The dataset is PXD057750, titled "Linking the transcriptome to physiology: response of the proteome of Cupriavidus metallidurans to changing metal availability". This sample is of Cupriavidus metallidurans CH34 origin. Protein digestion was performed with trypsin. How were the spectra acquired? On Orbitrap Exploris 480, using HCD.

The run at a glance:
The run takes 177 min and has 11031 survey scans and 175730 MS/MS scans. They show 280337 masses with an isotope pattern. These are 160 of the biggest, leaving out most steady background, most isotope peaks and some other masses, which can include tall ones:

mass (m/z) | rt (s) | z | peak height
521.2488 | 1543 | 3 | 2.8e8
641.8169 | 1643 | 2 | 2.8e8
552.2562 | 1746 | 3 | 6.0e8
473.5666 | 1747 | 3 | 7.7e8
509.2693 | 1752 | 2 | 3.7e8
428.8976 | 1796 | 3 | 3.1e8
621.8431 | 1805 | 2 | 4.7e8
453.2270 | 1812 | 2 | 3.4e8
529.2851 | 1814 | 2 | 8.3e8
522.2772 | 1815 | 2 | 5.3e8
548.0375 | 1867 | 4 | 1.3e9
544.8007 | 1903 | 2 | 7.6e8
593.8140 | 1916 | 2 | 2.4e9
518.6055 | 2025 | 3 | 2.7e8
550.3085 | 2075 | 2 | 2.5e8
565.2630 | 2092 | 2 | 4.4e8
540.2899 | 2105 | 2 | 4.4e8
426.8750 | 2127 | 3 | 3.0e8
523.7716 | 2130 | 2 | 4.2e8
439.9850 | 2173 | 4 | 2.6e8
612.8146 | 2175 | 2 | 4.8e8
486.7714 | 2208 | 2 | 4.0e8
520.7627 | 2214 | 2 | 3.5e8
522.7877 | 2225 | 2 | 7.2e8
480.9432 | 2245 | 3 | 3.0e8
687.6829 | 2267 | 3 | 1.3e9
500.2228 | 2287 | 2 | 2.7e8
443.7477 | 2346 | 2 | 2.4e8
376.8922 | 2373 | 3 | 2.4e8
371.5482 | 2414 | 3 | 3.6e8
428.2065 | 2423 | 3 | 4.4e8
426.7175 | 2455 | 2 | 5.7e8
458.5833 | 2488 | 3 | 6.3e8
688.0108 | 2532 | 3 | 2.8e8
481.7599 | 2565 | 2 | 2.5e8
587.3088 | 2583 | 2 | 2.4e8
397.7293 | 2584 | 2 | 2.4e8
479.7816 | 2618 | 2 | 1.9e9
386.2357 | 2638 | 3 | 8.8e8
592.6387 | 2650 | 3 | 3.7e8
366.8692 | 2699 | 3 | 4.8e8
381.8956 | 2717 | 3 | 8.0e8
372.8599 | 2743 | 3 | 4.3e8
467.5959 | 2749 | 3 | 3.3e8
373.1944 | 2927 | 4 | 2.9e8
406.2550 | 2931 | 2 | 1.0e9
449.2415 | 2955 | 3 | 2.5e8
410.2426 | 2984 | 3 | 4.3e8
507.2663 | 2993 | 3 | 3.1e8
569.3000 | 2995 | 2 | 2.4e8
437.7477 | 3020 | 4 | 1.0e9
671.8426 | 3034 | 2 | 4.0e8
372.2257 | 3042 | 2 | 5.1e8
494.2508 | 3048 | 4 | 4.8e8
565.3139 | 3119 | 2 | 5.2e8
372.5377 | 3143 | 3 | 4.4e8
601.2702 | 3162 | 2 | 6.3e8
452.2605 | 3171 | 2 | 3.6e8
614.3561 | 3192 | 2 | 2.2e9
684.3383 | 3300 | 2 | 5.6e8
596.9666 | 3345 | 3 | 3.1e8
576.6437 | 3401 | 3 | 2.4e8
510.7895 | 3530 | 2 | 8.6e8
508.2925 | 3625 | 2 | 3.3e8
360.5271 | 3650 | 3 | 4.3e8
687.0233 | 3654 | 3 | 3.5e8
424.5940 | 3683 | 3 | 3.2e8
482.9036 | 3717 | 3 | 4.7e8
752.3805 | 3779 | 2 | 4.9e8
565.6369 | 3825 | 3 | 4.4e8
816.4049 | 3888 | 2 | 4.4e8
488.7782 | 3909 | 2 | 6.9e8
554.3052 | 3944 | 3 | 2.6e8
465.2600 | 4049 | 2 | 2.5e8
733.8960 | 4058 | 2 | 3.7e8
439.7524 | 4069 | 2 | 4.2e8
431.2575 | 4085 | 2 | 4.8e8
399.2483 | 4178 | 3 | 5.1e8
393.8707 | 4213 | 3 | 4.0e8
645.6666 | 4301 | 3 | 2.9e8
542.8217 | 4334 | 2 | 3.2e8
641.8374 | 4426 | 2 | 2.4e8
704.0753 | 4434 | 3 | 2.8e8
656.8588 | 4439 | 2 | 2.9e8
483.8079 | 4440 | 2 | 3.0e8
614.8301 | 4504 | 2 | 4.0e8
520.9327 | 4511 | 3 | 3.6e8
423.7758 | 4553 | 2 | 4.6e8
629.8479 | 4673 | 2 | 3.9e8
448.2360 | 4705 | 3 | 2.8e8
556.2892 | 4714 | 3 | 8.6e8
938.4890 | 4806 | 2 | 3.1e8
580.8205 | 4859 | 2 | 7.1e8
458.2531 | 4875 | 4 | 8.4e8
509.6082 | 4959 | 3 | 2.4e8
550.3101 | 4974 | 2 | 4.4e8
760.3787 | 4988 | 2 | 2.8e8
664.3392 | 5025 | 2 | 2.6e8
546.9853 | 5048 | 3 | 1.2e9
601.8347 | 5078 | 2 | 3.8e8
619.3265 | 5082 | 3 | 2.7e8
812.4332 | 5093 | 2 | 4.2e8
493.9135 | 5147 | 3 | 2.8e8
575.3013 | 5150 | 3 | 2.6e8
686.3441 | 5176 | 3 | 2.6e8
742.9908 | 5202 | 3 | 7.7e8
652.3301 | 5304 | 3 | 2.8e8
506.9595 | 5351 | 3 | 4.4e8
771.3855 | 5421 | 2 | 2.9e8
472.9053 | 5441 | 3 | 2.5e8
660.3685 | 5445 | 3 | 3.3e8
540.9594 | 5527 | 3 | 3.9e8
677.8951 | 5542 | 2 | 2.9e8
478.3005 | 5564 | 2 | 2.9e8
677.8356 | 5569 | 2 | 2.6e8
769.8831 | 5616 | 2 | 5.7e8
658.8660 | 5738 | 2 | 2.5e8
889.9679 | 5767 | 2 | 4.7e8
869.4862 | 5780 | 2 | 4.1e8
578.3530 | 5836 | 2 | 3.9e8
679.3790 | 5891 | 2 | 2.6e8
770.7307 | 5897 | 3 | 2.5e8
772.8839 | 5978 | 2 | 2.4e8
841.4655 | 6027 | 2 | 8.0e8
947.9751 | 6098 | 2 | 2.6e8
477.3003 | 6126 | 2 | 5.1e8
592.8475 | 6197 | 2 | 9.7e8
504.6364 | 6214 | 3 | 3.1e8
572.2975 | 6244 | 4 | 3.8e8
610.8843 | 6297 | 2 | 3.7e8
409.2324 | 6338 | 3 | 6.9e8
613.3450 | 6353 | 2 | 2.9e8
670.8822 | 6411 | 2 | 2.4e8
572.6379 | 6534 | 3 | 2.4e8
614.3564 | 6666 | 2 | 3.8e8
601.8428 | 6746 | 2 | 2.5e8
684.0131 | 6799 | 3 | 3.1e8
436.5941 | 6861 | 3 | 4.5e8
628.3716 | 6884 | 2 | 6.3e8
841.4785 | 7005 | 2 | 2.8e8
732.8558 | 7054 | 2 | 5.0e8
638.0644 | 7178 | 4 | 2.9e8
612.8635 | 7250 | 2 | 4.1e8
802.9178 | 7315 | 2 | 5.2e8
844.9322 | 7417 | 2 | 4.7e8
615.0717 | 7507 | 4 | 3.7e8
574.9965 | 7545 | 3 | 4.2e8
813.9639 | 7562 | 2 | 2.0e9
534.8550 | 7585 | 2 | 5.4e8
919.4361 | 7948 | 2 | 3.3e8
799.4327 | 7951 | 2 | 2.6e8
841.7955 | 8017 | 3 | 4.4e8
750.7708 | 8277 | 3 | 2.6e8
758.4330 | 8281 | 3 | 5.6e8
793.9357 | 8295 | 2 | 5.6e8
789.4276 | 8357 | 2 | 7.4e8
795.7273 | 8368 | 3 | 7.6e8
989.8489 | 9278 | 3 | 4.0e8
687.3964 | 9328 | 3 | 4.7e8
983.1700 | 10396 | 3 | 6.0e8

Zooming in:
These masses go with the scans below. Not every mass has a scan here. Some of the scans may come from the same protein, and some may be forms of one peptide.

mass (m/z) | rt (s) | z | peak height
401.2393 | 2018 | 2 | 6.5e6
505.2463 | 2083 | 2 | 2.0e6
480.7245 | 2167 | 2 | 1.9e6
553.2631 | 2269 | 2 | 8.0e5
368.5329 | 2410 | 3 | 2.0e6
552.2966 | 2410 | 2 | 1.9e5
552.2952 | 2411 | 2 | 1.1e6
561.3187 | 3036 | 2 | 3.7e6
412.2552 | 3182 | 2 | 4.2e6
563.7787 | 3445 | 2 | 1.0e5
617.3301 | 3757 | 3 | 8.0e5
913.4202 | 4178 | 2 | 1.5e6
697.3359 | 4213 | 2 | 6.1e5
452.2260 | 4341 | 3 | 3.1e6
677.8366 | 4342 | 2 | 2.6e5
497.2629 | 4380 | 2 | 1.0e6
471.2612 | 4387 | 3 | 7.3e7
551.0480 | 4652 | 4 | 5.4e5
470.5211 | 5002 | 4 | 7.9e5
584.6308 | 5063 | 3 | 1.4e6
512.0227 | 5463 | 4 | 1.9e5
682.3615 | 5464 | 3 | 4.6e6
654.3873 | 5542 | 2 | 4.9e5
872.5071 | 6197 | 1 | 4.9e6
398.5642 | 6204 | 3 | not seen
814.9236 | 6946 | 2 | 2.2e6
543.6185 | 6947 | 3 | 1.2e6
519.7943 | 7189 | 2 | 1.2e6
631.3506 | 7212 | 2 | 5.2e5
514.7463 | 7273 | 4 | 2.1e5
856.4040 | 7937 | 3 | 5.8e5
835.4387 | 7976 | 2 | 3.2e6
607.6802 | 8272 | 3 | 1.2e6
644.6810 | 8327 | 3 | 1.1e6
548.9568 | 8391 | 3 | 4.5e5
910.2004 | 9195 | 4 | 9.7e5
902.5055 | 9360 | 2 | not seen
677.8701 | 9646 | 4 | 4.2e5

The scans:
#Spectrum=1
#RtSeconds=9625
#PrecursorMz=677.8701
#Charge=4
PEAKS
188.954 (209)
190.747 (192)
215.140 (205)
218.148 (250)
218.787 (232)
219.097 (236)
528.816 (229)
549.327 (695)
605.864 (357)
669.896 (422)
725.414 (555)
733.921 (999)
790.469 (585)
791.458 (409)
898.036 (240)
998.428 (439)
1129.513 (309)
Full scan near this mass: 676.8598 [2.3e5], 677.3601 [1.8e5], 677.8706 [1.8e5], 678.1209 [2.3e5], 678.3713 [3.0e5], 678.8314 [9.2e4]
Top candidate: HFLMEEGATLIQQITGVEGLIRPR 0.60
Matched peaks:
  549.327 y10²⁺
  605.864 y11²⁺
  669.896 y12²⁺
  733.921 y13²⁺
  790.469 y14²⁺
  1129.513 b10
  725.414 y13-NH3²⁺
  998.428 b9-H2O
  215.140 int(TL)

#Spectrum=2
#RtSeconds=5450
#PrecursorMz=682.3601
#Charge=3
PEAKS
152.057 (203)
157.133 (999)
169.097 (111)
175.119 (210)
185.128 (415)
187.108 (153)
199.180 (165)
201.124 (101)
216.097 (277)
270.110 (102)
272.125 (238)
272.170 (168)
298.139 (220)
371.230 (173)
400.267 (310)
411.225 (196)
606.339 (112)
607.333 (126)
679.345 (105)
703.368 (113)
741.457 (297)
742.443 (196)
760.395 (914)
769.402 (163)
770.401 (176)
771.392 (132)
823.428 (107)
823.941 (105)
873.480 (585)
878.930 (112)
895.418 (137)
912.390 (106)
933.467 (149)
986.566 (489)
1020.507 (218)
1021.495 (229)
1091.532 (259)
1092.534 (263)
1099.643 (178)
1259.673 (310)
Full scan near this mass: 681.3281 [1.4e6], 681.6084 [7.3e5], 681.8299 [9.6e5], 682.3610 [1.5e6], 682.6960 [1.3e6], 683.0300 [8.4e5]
Top candidate: ALSQADTVC[+57.0215]ILIGSTDKPR 0.99
Matched peaks:
  175.119 y1
  272.170 y2
  400.267 y3
  703.368 y6
  760.395 y7
  873.480 y8
  986.566 y9
  1099.643 y10
  1259.673 y11
  823.428 y15²⁺
  185.128 b2
  878.930 b17-NH3²⁺
  157.133 a2
  201.124 int(LS)
  216.097 int(SQ)
  371.230 int(LIGS)

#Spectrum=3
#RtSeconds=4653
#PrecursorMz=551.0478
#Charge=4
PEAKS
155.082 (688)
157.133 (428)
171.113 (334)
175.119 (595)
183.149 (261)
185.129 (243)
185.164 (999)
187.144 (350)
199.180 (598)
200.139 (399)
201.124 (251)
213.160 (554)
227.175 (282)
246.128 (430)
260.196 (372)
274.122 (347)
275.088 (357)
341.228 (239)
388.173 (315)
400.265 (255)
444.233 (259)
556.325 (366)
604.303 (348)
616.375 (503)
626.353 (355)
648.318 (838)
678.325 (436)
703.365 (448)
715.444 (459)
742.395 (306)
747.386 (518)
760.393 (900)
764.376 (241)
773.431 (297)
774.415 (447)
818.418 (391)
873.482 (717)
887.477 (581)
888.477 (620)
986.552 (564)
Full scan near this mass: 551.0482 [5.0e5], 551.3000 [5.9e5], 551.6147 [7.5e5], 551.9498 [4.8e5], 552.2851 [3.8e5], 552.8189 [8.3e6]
Compared with scan 2, the neutral mass is about 156.10 Da heavier. Shared peaks include scan 2's y1, y3, y6, y7, y8 and y9. Moved by the same mass: that scan's b2 to 341.228 (b3 here).
Top candidate: RALSQADTVC[+57.0215]ILIGSTDKPR 0.99
Matched peaks:
  175.119 y1
  400.265 y3
  703.365 y6
  760.393 y7
  873.482 y8
  986.552 y9
  887.477 y16²⁺
  341.228 b3
  556.325 b5
  742.395 b7

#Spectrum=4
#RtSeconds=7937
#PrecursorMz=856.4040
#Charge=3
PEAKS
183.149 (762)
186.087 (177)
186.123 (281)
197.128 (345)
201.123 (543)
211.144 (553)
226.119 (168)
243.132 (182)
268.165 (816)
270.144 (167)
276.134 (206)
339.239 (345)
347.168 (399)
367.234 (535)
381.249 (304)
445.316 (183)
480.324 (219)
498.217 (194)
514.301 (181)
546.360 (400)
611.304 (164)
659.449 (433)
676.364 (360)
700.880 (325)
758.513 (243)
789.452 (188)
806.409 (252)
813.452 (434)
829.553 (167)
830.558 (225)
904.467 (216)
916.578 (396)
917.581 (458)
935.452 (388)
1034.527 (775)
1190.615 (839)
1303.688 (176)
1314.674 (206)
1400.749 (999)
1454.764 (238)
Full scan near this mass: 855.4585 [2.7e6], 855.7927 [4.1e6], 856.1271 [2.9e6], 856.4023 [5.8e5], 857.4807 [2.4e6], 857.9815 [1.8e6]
Top candidate: MFPQWELVEADSTEDISATEIR 0.60
Matched peaks:
  676.364 y6
  789.452 y7
  904.467 y8
  611.304 y11²⁺

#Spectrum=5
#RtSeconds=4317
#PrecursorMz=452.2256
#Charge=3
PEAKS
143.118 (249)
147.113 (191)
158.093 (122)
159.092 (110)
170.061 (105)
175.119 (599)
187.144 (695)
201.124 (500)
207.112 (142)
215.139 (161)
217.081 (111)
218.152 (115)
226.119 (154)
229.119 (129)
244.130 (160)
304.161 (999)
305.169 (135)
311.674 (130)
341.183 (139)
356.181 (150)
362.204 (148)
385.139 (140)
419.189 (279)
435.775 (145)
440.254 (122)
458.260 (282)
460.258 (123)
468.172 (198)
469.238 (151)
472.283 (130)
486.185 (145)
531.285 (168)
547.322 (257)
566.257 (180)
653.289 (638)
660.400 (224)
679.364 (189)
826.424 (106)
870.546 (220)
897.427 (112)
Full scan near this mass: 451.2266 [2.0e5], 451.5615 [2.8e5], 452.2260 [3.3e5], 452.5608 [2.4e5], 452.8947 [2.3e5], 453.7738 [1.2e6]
Top candidate: TIKDPFSFDER 0.99
Matched peaks:
  175.119 y1
  304.161 y2
  419.189 y3
  566.257 y4
  653.289 y5
  215.139 b2
  458.260 b4
  158.093 y1-NH3
  440.254 b4-H2O
  187.144 a2
  244.130 int(KD)
  341.183 int(KDP)

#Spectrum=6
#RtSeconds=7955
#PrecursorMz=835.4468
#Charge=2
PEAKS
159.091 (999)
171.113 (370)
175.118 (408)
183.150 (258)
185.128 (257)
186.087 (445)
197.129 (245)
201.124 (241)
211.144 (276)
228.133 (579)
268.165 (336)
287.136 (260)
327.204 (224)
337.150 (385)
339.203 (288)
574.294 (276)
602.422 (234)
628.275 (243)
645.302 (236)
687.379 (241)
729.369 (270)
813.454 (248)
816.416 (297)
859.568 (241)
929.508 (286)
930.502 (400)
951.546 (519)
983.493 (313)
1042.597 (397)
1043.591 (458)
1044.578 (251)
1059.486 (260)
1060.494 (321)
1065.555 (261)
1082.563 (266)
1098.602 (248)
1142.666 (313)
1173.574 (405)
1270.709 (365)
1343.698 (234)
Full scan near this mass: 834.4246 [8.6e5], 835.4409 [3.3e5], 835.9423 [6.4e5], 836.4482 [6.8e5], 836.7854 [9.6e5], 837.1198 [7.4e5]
Top candidate: LNVAVISAGDYFFPR isolated at M+1 0.30
Matched peaks:
  175.118 y1
  729.369 y5
  1059.486 y9
  228.133 b2
  327.204 b3
  1060.494 y9+i

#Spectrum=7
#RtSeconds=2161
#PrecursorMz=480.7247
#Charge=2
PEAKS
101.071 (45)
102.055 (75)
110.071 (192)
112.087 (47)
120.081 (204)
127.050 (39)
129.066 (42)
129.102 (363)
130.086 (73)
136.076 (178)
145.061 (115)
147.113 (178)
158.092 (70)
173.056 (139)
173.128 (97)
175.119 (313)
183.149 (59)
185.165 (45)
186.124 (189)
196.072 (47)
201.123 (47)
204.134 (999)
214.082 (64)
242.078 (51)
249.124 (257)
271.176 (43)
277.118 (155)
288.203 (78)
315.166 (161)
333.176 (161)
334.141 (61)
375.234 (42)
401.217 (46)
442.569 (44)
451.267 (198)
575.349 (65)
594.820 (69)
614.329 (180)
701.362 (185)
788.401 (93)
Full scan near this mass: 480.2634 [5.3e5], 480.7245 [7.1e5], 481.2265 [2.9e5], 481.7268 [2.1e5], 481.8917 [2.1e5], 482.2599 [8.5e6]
Top candidate: DGSSYYLR 0.99
Matched peaks:
  175.119 y1
  288.203 y2
  451.267 y3
  614.329 y4
  701.362 y5
  788.401 y6
  173.056 b2
  158.092 y1-NH3
  271.176 y2-NH3
  242.078 b3-H2O
  145.061 a2
  112.087 R-NH3 immonium
  136.076 Y immonium

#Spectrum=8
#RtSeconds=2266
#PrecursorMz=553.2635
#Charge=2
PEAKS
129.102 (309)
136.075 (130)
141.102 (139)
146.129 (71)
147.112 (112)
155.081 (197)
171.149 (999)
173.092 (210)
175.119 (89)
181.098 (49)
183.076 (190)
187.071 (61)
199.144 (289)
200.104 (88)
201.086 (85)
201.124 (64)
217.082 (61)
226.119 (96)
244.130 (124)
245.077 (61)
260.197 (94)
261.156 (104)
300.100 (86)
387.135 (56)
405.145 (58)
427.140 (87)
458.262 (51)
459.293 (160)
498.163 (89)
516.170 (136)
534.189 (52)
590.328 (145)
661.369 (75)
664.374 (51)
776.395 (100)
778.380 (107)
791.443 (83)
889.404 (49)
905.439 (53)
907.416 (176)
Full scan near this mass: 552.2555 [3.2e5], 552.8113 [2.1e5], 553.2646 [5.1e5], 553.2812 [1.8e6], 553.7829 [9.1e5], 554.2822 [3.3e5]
Top candidate: EAEDAMAQLK 0.99
Matched peaks:
  147.112 y1
  260.197 y2
  459.293 y4
  590.328 y5
  661.369 y6
  776.395 y7
  905.439 y8
  201.086 b2
  129.102 y1-H2O
  183.076 b2-H2O
  427.140 b4-H2O
  173.092 a2

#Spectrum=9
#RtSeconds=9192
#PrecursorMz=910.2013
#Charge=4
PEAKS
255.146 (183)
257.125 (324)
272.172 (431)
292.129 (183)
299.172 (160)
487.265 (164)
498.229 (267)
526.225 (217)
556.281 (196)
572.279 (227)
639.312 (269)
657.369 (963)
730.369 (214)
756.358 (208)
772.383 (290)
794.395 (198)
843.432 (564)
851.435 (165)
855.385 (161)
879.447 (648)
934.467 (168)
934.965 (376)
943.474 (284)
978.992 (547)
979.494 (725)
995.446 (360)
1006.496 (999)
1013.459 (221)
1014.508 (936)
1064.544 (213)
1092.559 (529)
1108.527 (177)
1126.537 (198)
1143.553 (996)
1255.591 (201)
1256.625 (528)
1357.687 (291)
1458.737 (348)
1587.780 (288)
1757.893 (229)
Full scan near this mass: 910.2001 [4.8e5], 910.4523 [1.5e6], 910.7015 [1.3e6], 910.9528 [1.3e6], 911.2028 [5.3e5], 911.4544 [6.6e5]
Top candidate: no peptide assigned

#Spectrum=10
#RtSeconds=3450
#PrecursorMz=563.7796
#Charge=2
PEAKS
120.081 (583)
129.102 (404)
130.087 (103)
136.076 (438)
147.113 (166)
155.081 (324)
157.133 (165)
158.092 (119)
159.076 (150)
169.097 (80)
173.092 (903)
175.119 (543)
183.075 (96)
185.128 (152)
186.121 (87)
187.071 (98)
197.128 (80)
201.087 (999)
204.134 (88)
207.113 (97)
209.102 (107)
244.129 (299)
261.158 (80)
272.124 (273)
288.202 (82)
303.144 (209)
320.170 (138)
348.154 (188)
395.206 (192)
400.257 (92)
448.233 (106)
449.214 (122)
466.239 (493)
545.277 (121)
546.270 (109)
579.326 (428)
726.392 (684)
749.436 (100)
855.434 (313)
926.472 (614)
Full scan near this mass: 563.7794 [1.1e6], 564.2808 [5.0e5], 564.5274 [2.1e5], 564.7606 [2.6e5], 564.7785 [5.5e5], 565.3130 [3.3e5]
Top candidate: AEAEFIAGYR 0.99
Matched peaks:
  175.119 y1
  395.206 y3
  466.239 y4
  579.326 y5
  726.392 y6
  855.434 y7
  926.472 y8
  201.087 b2
  272.124 b3
  158.092 y1-NH3
  320.170 y2-H2O
  448.233 y4-H2O
  449.214 y4-NH3
  183.075 b2-H2O
  173.092 a2
  244.129 a3
  157.133 int(IA-CO)
  185.128 int(IA)
  261.158 int(FI)
  348.154 int(AEF)
  120.081 F immonium
  136.076 Y immonium

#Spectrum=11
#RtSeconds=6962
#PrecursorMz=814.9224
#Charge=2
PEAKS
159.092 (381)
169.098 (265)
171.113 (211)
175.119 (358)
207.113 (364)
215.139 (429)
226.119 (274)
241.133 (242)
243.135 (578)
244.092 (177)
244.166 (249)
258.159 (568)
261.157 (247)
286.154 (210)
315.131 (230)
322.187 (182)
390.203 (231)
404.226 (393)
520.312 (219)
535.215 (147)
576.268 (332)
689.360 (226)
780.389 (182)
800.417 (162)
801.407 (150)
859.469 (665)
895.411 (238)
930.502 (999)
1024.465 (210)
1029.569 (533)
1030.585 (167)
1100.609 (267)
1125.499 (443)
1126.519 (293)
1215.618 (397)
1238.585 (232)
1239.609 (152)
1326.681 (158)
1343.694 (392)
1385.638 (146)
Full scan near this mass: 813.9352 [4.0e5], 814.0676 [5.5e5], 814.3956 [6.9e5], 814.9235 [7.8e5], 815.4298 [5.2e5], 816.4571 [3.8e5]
Top candidate: WVQDAVAGLLGDTAGR 0.99
Matched peaks:
  175.119 y1
  404.226 y4
  576.268 y6
  689.360 y7
  859.469 y9
  930.502 y10
  1029.569 y11
  1100.609 y12
  1215.618 y13
  1343.694 y14
  286.154 b2
  1326.681 b13
  258.159 a2
  171.113 int(AV)
  244.092 int(QD)
  315.131 int(QDA)
  159.092 W immonium
Likely interfering peptide: LEFLTEDEISEFR, 2+, precursor 814.40. Ions: b2 243.135, y2 322.187, b3 390.203, y6 780.389, y7 895.411, y8 1024.465, y10 1238.585

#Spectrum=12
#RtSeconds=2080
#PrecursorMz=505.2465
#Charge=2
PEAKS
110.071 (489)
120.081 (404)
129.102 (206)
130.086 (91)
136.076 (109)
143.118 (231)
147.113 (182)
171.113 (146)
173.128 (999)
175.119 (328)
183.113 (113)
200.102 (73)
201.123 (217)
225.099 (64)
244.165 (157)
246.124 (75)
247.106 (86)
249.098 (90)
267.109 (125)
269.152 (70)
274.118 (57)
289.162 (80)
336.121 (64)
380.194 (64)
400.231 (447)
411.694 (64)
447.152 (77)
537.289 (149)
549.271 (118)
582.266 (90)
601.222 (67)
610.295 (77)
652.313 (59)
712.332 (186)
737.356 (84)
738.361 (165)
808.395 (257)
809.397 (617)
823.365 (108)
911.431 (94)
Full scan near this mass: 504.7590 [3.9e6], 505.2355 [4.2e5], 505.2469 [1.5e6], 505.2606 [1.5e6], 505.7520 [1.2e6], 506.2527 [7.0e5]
Top candidate: [-17.0265]-QVFDHPQR 0.65
Matched peaks:
  175.119 y1
  400.231 y3
  537.289 y4
  269.152 y4²⁺
  652.313 y5
  183.113 a2
  110.071 H immonium
  120.081 F immonium

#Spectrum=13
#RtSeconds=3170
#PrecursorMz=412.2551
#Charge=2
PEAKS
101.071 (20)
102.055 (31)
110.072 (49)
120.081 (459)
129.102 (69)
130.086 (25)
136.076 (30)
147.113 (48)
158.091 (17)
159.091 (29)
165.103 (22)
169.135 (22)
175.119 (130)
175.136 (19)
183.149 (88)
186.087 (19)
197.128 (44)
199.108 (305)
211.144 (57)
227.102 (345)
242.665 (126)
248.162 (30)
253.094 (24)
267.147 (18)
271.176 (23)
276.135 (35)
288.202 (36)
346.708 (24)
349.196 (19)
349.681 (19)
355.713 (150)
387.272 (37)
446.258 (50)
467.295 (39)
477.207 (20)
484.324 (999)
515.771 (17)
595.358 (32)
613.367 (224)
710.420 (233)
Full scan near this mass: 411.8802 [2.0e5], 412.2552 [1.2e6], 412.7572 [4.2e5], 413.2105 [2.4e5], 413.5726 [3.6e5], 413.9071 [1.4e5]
Top candidate: LPEPVLR 0.99
Matched peaks:
  175.119 y1
  288.202 y2
  387.272 y3
  484.324 y4
  242.665 y4²⁺
  613.367 y5
  710.420 y6
  355.713 y6²⁺
  211.144 b2
  158.091 y1-NH3
  271.176 y2-NH3
  467.295 y4-NH3
  595.358 y5-H2O
  346.708 y6-H2O²⁺
  183.149 a2
  169.135 int(PV-CO)
  197.128 int(PV)
  199.108 int(PE-CO)
  227.102 int(PE)
  102.055 E immonium

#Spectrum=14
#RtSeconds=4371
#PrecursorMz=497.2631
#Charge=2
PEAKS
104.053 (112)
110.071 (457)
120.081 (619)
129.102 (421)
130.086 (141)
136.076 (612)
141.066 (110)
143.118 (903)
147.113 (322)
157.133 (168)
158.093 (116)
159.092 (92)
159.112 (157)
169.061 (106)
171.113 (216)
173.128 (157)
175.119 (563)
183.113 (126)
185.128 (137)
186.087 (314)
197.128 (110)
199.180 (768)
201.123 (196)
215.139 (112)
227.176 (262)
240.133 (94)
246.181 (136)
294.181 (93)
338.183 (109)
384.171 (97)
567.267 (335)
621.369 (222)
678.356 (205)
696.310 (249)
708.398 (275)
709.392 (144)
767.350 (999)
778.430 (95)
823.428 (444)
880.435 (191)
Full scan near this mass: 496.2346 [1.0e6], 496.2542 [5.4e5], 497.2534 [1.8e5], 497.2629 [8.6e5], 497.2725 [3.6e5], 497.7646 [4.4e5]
Top candidate: LLAEFMNR 0.99
Matched peaks:
  175.119 y1
  567.267 y4
  696.310 y5
  767.350 y6
  880.435 y7
  227.176 b2
  158.093 y1-NH3
  199.180 a2
  104.053 M immonium
  120.081 F immonium

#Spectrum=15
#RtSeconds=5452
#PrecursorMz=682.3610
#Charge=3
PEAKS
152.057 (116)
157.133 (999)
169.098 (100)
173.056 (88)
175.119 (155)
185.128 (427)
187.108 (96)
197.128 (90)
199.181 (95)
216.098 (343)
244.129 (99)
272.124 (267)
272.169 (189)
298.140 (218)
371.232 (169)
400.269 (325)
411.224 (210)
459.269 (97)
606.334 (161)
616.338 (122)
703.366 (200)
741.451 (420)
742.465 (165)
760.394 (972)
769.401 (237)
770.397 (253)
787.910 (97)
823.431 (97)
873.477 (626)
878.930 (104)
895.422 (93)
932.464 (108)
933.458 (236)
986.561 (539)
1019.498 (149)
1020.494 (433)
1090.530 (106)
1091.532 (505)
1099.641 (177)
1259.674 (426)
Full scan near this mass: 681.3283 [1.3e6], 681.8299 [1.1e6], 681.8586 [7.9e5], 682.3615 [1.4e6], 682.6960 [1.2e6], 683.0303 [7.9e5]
Same precursor as scan 2 and at about the same time. The peaks in common include that scan's y3, y6, y7, y8, y9, y10, y11 and y15²⁺.
Top candidate: ALSQADTVC[+57.0215]ILIGSTDKPR 0.99
Matched peaks:
  175.119 y1
  272.169 y2
  400.269 y3
  616.338 y5
  703.366 y6
  760.394 y7
  873.477 y8
  986.561 y9
  1099.641 y10
  1259.674 y11
  787.910 y14²⁺
  823.431 y15²⁺
  185.128 b2
  878.930 b17-NH3²⁺
  157.133 a2
  216.098 int(SQ)
  244.129 int(DK)
Likely interfering peptide: DGVASYYFGLNR, 2+, precursor 681.33. Ions: b2 173.056, b3 272.124, y4 459.269, y5 606.334, y6 769.401, y7 932.464, y8 1019.498, y9 1090.530

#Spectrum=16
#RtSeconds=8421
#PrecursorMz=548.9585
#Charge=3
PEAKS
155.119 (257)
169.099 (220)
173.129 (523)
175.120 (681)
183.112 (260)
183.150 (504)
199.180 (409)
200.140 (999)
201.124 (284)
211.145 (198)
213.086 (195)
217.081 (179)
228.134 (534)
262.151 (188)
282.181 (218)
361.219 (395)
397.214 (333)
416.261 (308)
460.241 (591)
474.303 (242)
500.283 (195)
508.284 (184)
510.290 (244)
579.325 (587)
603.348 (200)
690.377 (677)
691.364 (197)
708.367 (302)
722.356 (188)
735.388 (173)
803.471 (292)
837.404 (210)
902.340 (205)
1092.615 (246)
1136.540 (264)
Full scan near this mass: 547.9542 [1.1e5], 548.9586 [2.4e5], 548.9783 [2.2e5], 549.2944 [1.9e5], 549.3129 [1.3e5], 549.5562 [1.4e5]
Top candidate: NIPLADLAEEAFVSR 0.99
Matched peaks:
  175.120 y1
  262.151 y2
  361.219 y3
  508.284 y4
  579.325 y5
  708.367 y6
  837.404 y7
  228.134 b2
  200.140 a2
  282.181 int(PLA)
  510.290 int(PLADL)

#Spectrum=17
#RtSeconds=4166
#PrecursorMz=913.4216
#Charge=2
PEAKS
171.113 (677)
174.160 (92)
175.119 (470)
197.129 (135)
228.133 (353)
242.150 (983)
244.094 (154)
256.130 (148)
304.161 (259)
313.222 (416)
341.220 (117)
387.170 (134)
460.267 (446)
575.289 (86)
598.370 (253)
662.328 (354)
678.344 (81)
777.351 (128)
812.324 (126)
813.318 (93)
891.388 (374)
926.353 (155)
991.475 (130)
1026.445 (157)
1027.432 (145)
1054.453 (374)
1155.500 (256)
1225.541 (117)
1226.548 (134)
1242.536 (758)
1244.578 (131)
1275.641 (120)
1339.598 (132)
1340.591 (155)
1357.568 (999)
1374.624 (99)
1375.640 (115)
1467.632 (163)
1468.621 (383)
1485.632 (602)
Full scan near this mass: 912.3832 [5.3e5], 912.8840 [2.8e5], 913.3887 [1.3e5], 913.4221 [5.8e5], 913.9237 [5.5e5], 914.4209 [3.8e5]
Top candidate: IGAVQDSTYNDSDWVR 0.99
Matched peaks:
  175.119 y1
  460.267 y3
  575.289 y4
  662.328 y5
  777.351 y6
  891.388 y7
  1054.453 y8
  1155.500 y9
  1242.536 y10
  1357.568 y11
  1485.632 y12
  171.113 b2
  242.150 b3
  341.220 b4
  1467.632 y12-H2O
  1468.621 y12-NH3
  313.222 a4
  228.133 int(VQ)
  244.094 int(QD)

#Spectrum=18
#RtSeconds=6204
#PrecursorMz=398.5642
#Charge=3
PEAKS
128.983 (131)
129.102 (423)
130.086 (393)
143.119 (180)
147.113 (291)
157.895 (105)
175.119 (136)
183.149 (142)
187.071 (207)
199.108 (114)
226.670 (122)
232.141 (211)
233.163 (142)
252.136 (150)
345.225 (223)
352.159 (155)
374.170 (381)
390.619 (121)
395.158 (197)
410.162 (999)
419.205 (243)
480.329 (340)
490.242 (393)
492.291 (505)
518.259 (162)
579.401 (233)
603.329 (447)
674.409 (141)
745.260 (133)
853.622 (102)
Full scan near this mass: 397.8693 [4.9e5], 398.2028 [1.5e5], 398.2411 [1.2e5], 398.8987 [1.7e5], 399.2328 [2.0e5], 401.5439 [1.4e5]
Top candidate: RFDALVFIGR 0.99
Matched peaks:
  175.119 y1
  232.141 y2
  345.225 y3
  492.291 y4
  419.205 b3
  490.242 b4
  603.329 b5

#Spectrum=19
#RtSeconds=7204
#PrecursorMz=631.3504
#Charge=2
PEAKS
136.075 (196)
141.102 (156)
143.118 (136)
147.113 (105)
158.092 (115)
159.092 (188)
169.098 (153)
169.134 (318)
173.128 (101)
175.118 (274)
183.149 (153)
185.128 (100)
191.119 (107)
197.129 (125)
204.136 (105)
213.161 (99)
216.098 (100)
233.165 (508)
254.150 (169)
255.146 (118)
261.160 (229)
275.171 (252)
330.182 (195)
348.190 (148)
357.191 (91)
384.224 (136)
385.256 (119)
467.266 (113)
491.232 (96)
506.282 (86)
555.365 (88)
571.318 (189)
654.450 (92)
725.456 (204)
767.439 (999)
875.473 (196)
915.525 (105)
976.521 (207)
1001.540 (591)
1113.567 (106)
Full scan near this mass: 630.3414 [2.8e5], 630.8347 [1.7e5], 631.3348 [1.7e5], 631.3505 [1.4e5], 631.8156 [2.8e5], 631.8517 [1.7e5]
Top candidate: LFSFPVGELPR 0.99
Matched peaks:
  175.118 y1
  385.256 y3
  571.318 y5
  767.439 y7
  384.224 y7²⁺
  1001.540 y9
  261.160 b2
  348.190 b3
  158.092 y1-NH3
  255.146 y2-NH3
  330.182 b3-H2O
  233.165 a2
  169.134 int(PV-CO)
  197.129 int(PV)
  254.150 int(PVG)

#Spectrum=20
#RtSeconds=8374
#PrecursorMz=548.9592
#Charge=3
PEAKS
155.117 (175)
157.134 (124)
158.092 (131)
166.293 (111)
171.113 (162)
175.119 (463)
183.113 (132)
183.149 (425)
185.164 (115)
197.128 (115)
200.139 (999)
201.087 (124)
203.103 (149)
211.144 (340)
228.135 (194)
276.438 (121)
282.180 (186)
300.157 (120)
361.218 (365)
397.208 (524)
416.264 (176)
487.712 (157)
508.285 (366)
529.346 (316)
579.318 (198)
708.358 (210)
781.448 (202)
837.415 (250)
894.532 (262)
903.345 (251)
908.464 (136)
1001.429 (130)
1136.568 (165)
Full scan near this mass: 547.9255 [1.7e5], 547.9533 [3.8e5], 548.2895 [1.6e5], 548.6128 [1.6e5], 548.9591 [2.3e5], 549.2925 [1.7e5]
Same precursor as scan 16. Recurring here: that scan's b2, y1, y3, y4, y5, y6 and y7.
Top candidate: NIPLADLAEEAFVSR 0.99
Matched peaks:
  175.119 y1
  361.218 y3
  508.285 y4
  579.318 y5
  708.358 y6
  837.415 y7
  908.464 y8
  1136.568 y10
  228.135 b2
  158.092 y1-NH3
  200.139 a2
  183.149 int(IP-CO)
  201.087 int(AE)
  211.144 int(IP)
  282.180 int(PLA)
  300.157 int(LAD)
  397.208 int(PLAD)

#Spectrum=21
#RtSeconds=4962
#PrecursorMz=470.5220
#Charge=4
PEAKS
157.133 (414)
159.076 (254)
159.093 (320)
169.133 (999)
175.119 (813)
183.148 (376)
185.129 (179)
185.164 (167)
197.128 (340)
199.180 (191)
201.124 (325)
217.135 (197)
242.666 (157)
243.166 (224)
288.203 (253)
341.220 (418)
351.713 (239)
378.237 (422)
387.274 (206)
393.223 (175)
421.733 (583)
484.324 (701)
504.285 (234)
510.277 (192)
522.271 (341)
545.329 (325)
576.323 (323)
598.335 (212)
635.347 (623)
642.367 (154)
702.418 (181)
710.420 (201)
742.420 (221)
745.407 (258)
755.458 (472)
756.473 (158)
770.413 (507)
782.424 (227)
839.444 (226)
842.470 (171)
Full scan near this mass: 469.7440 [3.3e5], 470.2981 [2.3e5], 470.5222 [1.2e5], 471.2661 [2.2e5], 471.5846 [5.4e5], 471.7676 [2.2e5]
Relative to scan 13, the neutral mass is about 1055.56 Da heavier. The peaks in common include that scan's y1, y2, y3, y4, y4²⁺ and y6.
Top candidate: ELREETGLKLPEPVLR 0.90
Matched peaks:
  175.119 y1
  288.203 y2
  387.274 y3
  484.324 y4
  242.666 y4²⁺
  710.420 y6
  576.323 b10-H2O²⁺

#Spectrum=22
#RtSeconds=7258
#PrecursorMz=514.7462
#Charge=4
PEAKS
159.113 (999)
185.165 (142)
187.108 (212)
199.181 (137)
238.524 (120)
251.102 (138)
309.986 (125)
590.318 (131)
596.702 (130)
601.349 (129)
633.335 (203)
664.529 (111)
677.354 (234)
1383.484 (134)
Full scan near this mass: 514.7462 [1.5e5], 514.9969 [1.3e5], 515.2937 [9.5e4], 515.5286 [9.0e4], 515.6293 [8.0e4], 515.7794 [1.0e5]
Top candidate: SVMFEDHFDIAYHFLGK 0.60
Matched peaks:
  159.113 y3²⁺
  601.349 y5
  187.108 b2

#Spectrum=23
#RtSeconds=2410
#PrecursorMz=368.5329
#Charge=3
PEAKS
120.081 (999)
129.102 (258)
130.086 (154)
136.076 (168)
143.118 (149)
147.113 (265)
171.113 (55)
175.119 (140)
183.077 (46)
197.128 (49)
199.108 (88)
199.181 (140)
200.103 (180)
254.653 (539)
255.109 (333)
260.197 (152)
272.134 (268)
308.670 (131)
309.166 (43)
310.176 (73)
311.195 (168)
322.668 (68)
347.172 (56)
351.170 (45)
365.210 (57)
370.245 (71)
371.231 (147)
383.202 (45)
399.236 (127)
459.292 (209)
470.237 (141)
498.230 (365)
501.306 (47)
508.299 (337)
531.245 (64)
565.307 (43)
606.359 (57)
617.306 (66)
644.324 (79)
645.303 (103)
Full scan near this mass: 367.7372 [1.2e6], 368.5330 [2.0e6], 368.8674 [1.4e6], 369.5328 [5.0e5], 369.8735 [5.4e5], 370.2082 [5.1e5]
Top candidate: DRPEFAQLK 0.99
Matched peaks:
  147.113 y1
  260.197 y2
  459.292 y4
  606.359 y5
  272.134 b2
  498.230 b4
  645.303 b5
  129.102 y1-H2O
  130.086 y1-NH3
  370.245 y3-H2O
  371.231 y3-NH3
  255.109 b2-NH3
  470.237 b8-H2O²⁺
  617.306 a5
  200.103 int(AQ)
  347.172 int(FAQ)
  383.202 int(RPE)
  120.081 F immonium

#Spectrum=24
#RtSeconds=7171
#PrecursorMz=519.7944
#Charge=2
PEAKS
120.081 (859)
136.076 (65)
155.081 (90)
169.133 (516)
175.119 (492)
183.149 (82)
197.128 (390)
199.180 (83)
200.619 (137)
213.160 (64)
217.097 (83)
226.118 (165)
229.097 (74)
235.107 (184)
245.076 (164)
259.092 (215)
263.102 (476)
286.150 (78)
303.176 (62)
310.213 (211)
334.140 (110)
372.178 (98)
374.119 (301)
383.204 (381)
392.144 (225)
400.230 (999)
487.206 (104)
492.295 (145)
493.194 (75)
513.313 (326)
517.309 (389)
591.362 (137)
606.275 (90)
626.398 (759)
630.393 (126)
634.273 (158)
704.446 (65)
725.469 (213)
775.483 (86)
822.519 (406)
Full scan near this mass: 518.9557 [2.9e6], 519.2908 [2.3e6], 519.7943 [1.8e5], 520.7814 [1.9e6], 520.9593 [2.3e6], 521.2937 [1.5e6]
Top candidate: FDALVFIGR isolated at M+1 0.99
Matched peaks:
  175.119 y1
  492.295 y4
  591.362 y5
  704.446 y6
  775.483 y7
  263.102 b2
  334.140 b3
  235.107 a2
  120.081 F immonium

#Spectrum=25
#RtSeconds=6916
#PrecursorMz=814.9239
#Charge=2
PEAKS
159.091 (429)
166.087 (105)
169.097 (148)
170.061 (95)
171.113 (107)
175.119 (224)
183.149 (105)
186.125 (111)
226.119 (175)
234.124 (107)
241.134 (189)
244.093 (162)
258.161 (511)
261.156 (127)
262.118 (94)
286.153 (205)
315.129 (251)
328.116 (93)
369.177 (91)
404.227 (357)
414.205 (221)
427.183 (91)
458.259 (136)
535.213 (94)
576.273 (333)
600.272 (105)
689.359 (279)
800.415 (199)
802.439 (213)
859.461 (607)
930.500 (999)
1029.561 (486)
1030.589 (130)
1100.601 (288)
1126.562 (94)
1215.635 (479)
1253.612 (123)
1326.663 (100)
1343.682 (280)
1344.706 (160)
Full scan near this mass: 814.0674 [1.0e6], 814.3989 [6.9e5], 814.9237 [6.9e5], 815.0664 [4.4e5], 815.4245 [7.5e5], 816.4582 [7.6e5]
The same precursor as scan 11. Recurring here: that scan's y6, y7, y9, y10, y11, y12, y13 and y14.
Top candidate: WVQDAVAGLLGDTAGR 0.99
Matched peaks:
  175.119 y1
  404.227 y4
  576.273 y6
  689.359 y7
  802.439 y8
  859.461 y9
  930.500 y10
  1029.561 y11
  1100.601 y12
  1215.635 y13
  1343.682 y14
  286.153 b2
  600.272 b5
  1326.663 b13
  258.161 a2
  171.113 int(AV)
  244.093 int(QD)
  315.129 int(QDA)
  159.091 W immonium

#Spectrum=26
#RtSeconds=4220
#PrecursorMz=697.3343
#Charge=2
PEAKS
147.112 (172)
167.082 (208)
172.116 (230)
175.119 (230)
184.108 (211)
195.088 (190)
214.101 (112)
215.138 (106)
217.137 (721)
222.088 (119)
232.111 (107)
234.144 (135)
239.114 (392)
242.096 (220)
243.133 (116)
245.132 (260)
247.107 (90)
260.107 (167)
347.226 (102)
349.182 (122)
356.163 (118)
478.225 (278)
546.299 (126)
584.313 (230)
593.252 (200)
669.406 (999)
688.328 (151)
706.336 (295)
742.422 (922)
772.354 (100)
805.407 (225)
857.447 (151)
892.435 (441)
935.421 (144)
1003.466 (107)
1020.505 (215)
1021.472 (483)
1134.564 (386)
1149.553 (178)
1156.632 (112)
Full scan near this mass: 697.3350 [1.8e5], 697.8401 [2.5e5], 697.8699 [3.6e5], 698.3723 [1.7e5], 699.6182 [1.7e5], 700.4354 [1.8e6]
Top candidate: QMIESVLDESSR 0.99
Matched peaks:
  175.119 y1
  349.182 y3
  478.225 y4
  593.252 y5
  706.336 y6
  805.407 y7
  892.435 y8
  1021.472 y9
  1134.564 y10
  260.107 b2
  688.328 b6
  1003.466 y9-H2O
  242.096 b2-H2O
  356.163 b3-NH3
  232.111 a2
Likely interfering peptide: MIEYDPVAAASAR, 2+, precursor 697.34. Ions: b2 245.132, y6 546.299, y8 742.422, y9 857.447, y10 1020.505, y11 1149.553

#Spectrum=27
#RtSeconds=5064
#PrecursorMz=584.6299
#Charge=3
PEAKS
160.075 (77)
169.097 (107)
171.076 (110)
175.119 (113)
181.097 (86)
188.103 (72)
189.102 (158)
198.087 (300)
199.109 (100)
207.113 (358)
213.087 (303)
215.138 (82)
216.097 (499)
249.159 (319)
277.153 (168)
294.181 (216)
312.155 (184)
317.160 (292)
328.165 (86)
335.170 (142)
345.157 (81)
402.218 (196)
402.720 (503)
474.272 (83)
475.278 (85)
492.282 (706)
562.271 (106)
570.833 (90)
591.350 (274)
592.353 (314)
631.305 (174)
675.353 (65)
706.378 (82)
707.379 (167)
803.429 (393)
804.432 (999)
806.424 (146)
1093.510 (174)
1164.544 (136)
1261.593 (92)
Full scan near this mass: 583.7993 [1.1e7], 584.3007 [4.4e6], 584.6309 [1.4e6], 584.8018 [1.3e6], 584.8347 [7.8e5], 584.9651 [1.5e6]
Top candidate: IYLTPAGTEMLHYSR 0.99
Matched peaks:
  175.119 y1
  562.271 y4
  675.353 y5
  1093.510 y9
  1164.544 y10
  1261.593 y11
  631.305 y11²⁺
  277.153 b2
  249.159 a2

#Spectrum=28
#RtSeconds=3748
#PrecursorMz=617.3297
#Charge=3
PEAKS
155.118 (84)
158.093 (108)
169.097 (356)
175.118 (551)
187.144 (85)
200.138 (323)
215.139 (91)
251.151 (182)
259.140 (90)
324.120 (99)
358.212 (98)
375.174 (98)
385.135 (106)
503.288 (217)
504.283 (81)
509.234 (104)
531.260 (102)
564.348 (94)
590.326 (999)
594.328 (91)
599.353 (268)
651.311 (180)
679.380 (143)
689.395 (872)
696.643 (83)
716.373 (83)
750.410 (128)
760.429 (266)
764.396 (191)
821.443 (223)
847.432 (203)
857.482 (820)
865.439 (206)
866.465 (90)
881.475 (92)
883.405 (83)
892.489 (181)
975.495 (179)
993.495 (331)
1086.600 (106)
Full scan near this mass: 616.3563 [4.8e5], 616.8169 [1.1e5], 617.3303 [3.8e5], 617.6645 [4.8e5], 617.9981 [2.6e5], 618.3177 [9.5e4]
Top candidate: AAEELHLTQPAVSTQVR 0.99
Matched peaks:
  175.118 y1
  503.288 y4
  590.326 y5
  689.395 y6
  760.429 y7
  857.482 y8
  1086.600 y10
  651.311 b6
  764.396 b7
  865.439 b8
  993.495 b9
  158.093 y1-NH3
  847.432 b8-H2O
  975.495 b9-H2O
  169.097 int(PA)
  187.144 int(LT-CO)
  215.139 int(LT)
  251.151 int(LH)
  509.234 int(EELH)

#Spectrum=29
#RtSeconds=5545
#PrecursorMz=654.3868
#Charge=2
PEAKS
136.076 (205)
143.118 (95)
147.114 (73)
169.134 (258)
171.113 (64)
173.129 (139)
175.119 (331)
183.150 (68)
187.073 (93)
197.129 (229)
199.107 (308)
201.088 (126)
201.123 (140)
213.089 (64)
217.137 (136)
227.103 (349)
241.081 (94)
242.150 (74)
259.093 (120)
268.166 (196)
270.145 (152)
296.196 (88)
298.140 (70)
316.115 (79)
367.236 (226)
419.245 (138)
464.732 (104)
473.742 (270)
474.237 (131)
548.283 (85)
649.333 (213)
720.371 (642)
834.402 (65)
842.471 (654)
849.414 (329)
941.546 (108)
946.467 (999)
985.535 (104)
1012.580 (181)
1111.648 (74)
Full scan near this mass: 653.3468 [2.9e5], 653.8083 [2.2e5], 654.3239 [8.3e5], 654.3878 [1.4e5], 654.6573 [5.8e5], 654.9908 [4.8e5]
Top candidate: VPVAVPSQLLER 0.90
Matched peaks:
  175.119 y1
  842.471 y7
  941.546 y8
  1012.580 y9
  1111.648 y10
  197.129 b2
  296.196 b3
  367.236 b4
  169.134 a2
  268.166 int(PVA)

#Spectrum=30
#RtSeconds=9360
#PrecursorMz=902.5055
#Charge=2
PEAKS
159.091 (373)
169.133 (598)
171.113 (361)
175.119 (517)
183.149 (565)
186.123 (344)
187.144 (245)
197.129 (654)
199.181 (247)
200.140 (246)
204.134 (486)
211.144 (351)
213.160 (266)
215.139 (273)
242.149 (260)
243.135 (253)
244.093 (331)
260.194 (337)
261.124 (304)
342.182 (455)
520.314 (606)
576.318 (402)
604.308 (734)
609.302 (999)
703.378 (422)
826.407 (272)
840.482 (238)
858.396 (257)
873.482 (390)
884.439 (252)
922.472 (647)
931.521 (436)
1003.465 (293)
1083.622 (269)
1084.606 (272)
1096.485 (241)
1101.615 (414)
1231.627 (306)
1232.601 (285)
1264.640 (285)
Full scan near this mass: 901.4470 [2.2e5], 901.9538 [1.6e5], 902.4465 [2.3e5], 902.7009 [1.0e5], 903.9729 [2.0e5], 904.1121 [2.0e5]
Top candidate: [-17.0265]-QLELHVGLPLFEQLGK 0.90
Matched peaks:
  204.134 y2
  931.521 y8
  1101.615 y10
  604.308 b5
  703.378 b6
  873.482 b8
  1083.622 b10
  186.123 y2-H2O
  1084.606 y10-NH3
  197.129 a2

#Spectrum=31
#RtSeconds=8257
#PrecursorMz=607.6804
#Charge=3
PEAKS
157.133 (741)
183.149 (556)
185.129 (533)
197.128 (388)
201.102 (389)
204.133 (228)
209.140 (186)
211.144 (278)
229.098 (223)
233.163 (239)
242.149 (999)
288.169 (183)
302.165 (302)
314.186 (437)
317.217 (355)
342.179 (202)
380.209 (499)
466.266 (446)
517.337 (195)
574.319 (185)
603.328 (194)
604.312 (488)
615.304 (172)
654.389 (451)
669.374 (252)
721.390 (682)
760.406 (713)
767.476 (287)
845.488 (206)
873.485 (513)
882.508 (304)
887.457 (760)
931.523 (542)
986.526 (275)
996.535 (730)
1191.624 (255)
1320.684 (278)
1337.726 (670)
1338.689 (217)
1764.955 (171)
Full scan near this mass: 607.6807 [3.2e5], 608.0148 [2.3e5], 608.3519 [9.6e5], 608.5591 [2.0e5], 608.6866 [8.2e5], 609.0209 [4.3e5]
Top candidate: QLELHVGLPLFEQLGK 0.90
Matched peaks:
  204.133 y2
  317.217 y3
  574.319 y5
  721.390 y6
  931.523 y8
  466.266 y8²⁺
  669.374 y12²⁺
  242.149 b2
  603.328 b5-H2O
  604.312 b5-NH3
  302.165 b5-H2O²⁺
  760.406 b7-NH3
  380.209 b7-H2O²⁺
  873.485 b8-NH3
  183.149 int(LP-CO)
  211.144 int(LP)

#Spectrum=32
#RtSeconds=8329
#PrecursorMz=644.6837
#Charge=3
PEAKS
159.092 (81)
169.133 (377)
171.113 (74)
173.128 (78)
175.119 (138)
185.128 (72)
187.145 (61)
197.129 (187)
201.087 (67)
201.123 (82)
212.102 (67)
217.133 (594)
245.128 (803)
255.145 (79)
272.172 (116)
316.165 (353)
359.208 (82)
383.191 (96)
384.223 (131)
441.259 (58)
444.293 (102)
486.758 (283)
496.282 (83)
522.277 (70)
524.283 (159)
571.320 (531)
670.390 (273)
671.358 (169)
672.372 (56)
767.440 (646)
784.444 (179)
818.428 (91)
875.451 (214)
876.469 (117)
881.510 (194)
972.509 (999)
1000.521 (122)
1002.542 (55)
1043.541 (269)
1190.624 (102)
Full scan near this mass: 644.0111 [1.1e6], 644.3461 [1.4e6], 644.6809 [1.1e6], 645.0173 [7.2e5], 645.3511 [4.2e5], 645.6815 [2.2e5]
Against scan 19, the neutral mass is about 670.34 Da heavier. Shared peaks include that scan's y1, y5, y7 and y7²⁺.
Top candidate: TITHAFLFSFPVGELPR 0.99
Matched peaks:
  175.119 y1
  272.172 y2
  571.320 y5
  670.390 y6
  767.440 y7
  384.223 y7²⁺
  524.283 b5
  671.358 b6
  784.444 b7
  255.145 y2-NH3
  197.129 b2-H2O
  1000.521 b9-H2O
  187.145 a2
  383.191 int(PVGE)

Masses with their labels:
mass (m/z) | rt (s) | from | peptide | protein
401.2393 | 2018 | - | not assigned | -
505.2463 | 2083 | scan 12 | [-17.0265]-QVFDHPQR (uncertain) | Nicotinamide-nucleotide adenylyltransferase (Q1LD13), if the peptide is right
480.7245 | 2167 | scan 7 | DGSSYYLR | Nicotinamide-nucleotide adenylyltransferase (Q1LD13)
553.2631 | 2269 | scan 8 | EAEDAMAQLK | cbbR3
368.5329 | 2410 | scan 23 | DRPEFAQLK | Nicotinamide-nucleotide adenylyltransferase (Q1LD13)
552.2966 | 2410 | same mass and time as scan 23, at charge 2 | DRPEFAQLK | Nicotinamide-nucleotide adenylyltransferase (Q1LD13)
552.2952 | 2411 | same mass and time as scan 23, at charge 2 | DRPEFAQLK | Nicotinamide-nucleotide adenylyltransferase (Q1LD13)
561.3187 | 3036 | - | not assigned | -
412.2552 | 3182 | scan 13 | LPEPVLR | Nicotinamide-nucleotide adenylyltransferase (Q1LD13)
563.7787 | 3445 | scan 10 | AEAEFIAGYR | Nicotinamide-nucleotide adenylyltransferase (Q1LD13)
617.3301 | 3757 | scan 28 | AAEELHLTQPAVSTQVR | cbbR3
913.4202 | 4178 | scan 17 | IGAVQDSTYNDSDWVR | Nicotinamide-nucleotide adenylyltransferase (Q1LD13)
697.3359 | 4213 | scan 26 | QMIESVLDESSR | Nicotinamide-nucleotide adenylyltransferase (Q1LD13)
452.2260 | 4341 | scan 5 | TIKDPFSFDER | Nicotinamide-nucleotide adenylyltransferase (Q1LD13)
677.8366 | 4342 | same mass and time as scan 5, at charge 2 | TIKDPFSFDER | Nicotinamide-nucleotide adenylyltransferase (Q1LD13)
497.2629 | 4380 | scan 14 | LLAEFMNR | cbbR3
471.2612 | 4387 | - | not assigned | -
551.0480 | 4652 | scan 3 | RALSQADTVC[+57.0215]ILIGSTDKPR | Nicotinamide-nucleotide adenylyltransferase (Q1LD13)
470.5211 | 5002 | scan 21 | ELREETGLKLPEPVLR | Nicotinamide-nucleotide adenylyltransferase (Q1LD13)
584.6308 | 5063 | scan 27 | IYLTPAGTEMLHYSR | cbbR3
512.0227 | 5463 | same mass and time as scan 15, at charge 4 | ALSQADTVC[+57.0215]ILIGSTDKPR | Nicotinamide-nucleotide adenylyltransferase (Q1LD13)
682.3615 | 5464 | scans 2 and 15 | ALSQADTVC[+57.0215]ILIGSTDKPR | Nicotinamide-nucleotide adenylyltransferase (Q1LD13)
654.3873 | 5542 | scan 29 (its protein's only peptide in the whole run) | VPVAVPSQLLER | Cation/multidrug efflux system outer membrane porin (Q1LR29) (rests on one peptide)
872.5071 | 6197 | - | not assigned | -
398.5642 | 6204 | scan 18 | RFDALVFIGR | Nicotinamide-nucleotide adenylyltransferase (Q1LD13)
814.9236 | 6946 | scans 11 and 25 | WVQDAVAGLLGDTAGR | Nicotinamide-nucleotide adenylyltransferase (Q1LD13)
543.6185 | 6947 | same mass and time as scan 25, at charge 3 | WVQDAVAGLLGDTAGR | Nicotinamide-nucleotide adenylyltransferase (Q1LD13)
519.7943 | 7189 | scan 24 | FDALVFIGR isolated at M+1 | Nicotinamide-nucleotide adenylyltransferase (Q1LD13)
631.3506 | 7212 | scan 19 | LFSFPVGELPR | Nicotinamide-nucleotide adenylyltransferase (Q1LD13)
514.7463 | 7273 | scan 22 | SVMFEDHFDIAYHFLGK (uncertain) | Nicotinamide-nucleotide adenylyltransferase (Q1LD13), if the peptide is right
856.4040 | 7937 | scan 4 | MFPQWELVEADSTEDISATEIR (uncertain) | Nicotinamide-nucleotide adenylyltransferase (Q1LD13), if the peptide is right
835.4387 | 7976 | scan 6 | LNVAVISAGDYFFPR isolated at M+1 (only a guess) | cbbR3, if the peptide is right
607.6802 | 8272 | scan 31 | QLELHVGLPLFEQLGK | cbbR3
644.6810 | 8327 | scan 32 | TITHAFLFSFPVGELPR | Nicotinamide-nucleotide adenylyltransferase (Q1LD13)
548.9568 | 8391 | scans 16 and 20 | NIPLADLAEEAFVSR | cbbR3
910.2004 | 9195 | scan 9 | not assigned | -
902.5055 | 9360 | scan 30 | [-17.0265]-QLELHVGLPLFEQLGK | cbbR3
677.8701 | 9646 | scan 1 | HFLMEEGATLIQQITGVEGLIRPR (uncertain) | cbbR3, if the peptide is right

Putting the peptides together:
- Scans 2, 3, 5, 7, 10, 11, 13, 15, 17, 18, 19, 21, 23, 24, 25, 26 and 32: 15 peptides of Nicotinamide-nucleotide adenylyltransferase (Rmet_5104, Q1LD13). These scans cover residues 7-16, 30-60, 62-73, 78-109, 119-126, 177-195, 254-269 and 289-305 of its 345 residues. Scans 4, 12 and 22 may belong here too.
- Scans 8, 14, 16, 20, 27, 28, 30 and 31: 6 peptides of LysR-type transcriptional regulator (cbbR3, Q1LF46). These scans cover residues 24-56, 58-72, 80-89, 111-118 and 182-196 of its 316 residues. Scans 1 and 6 may belong here too.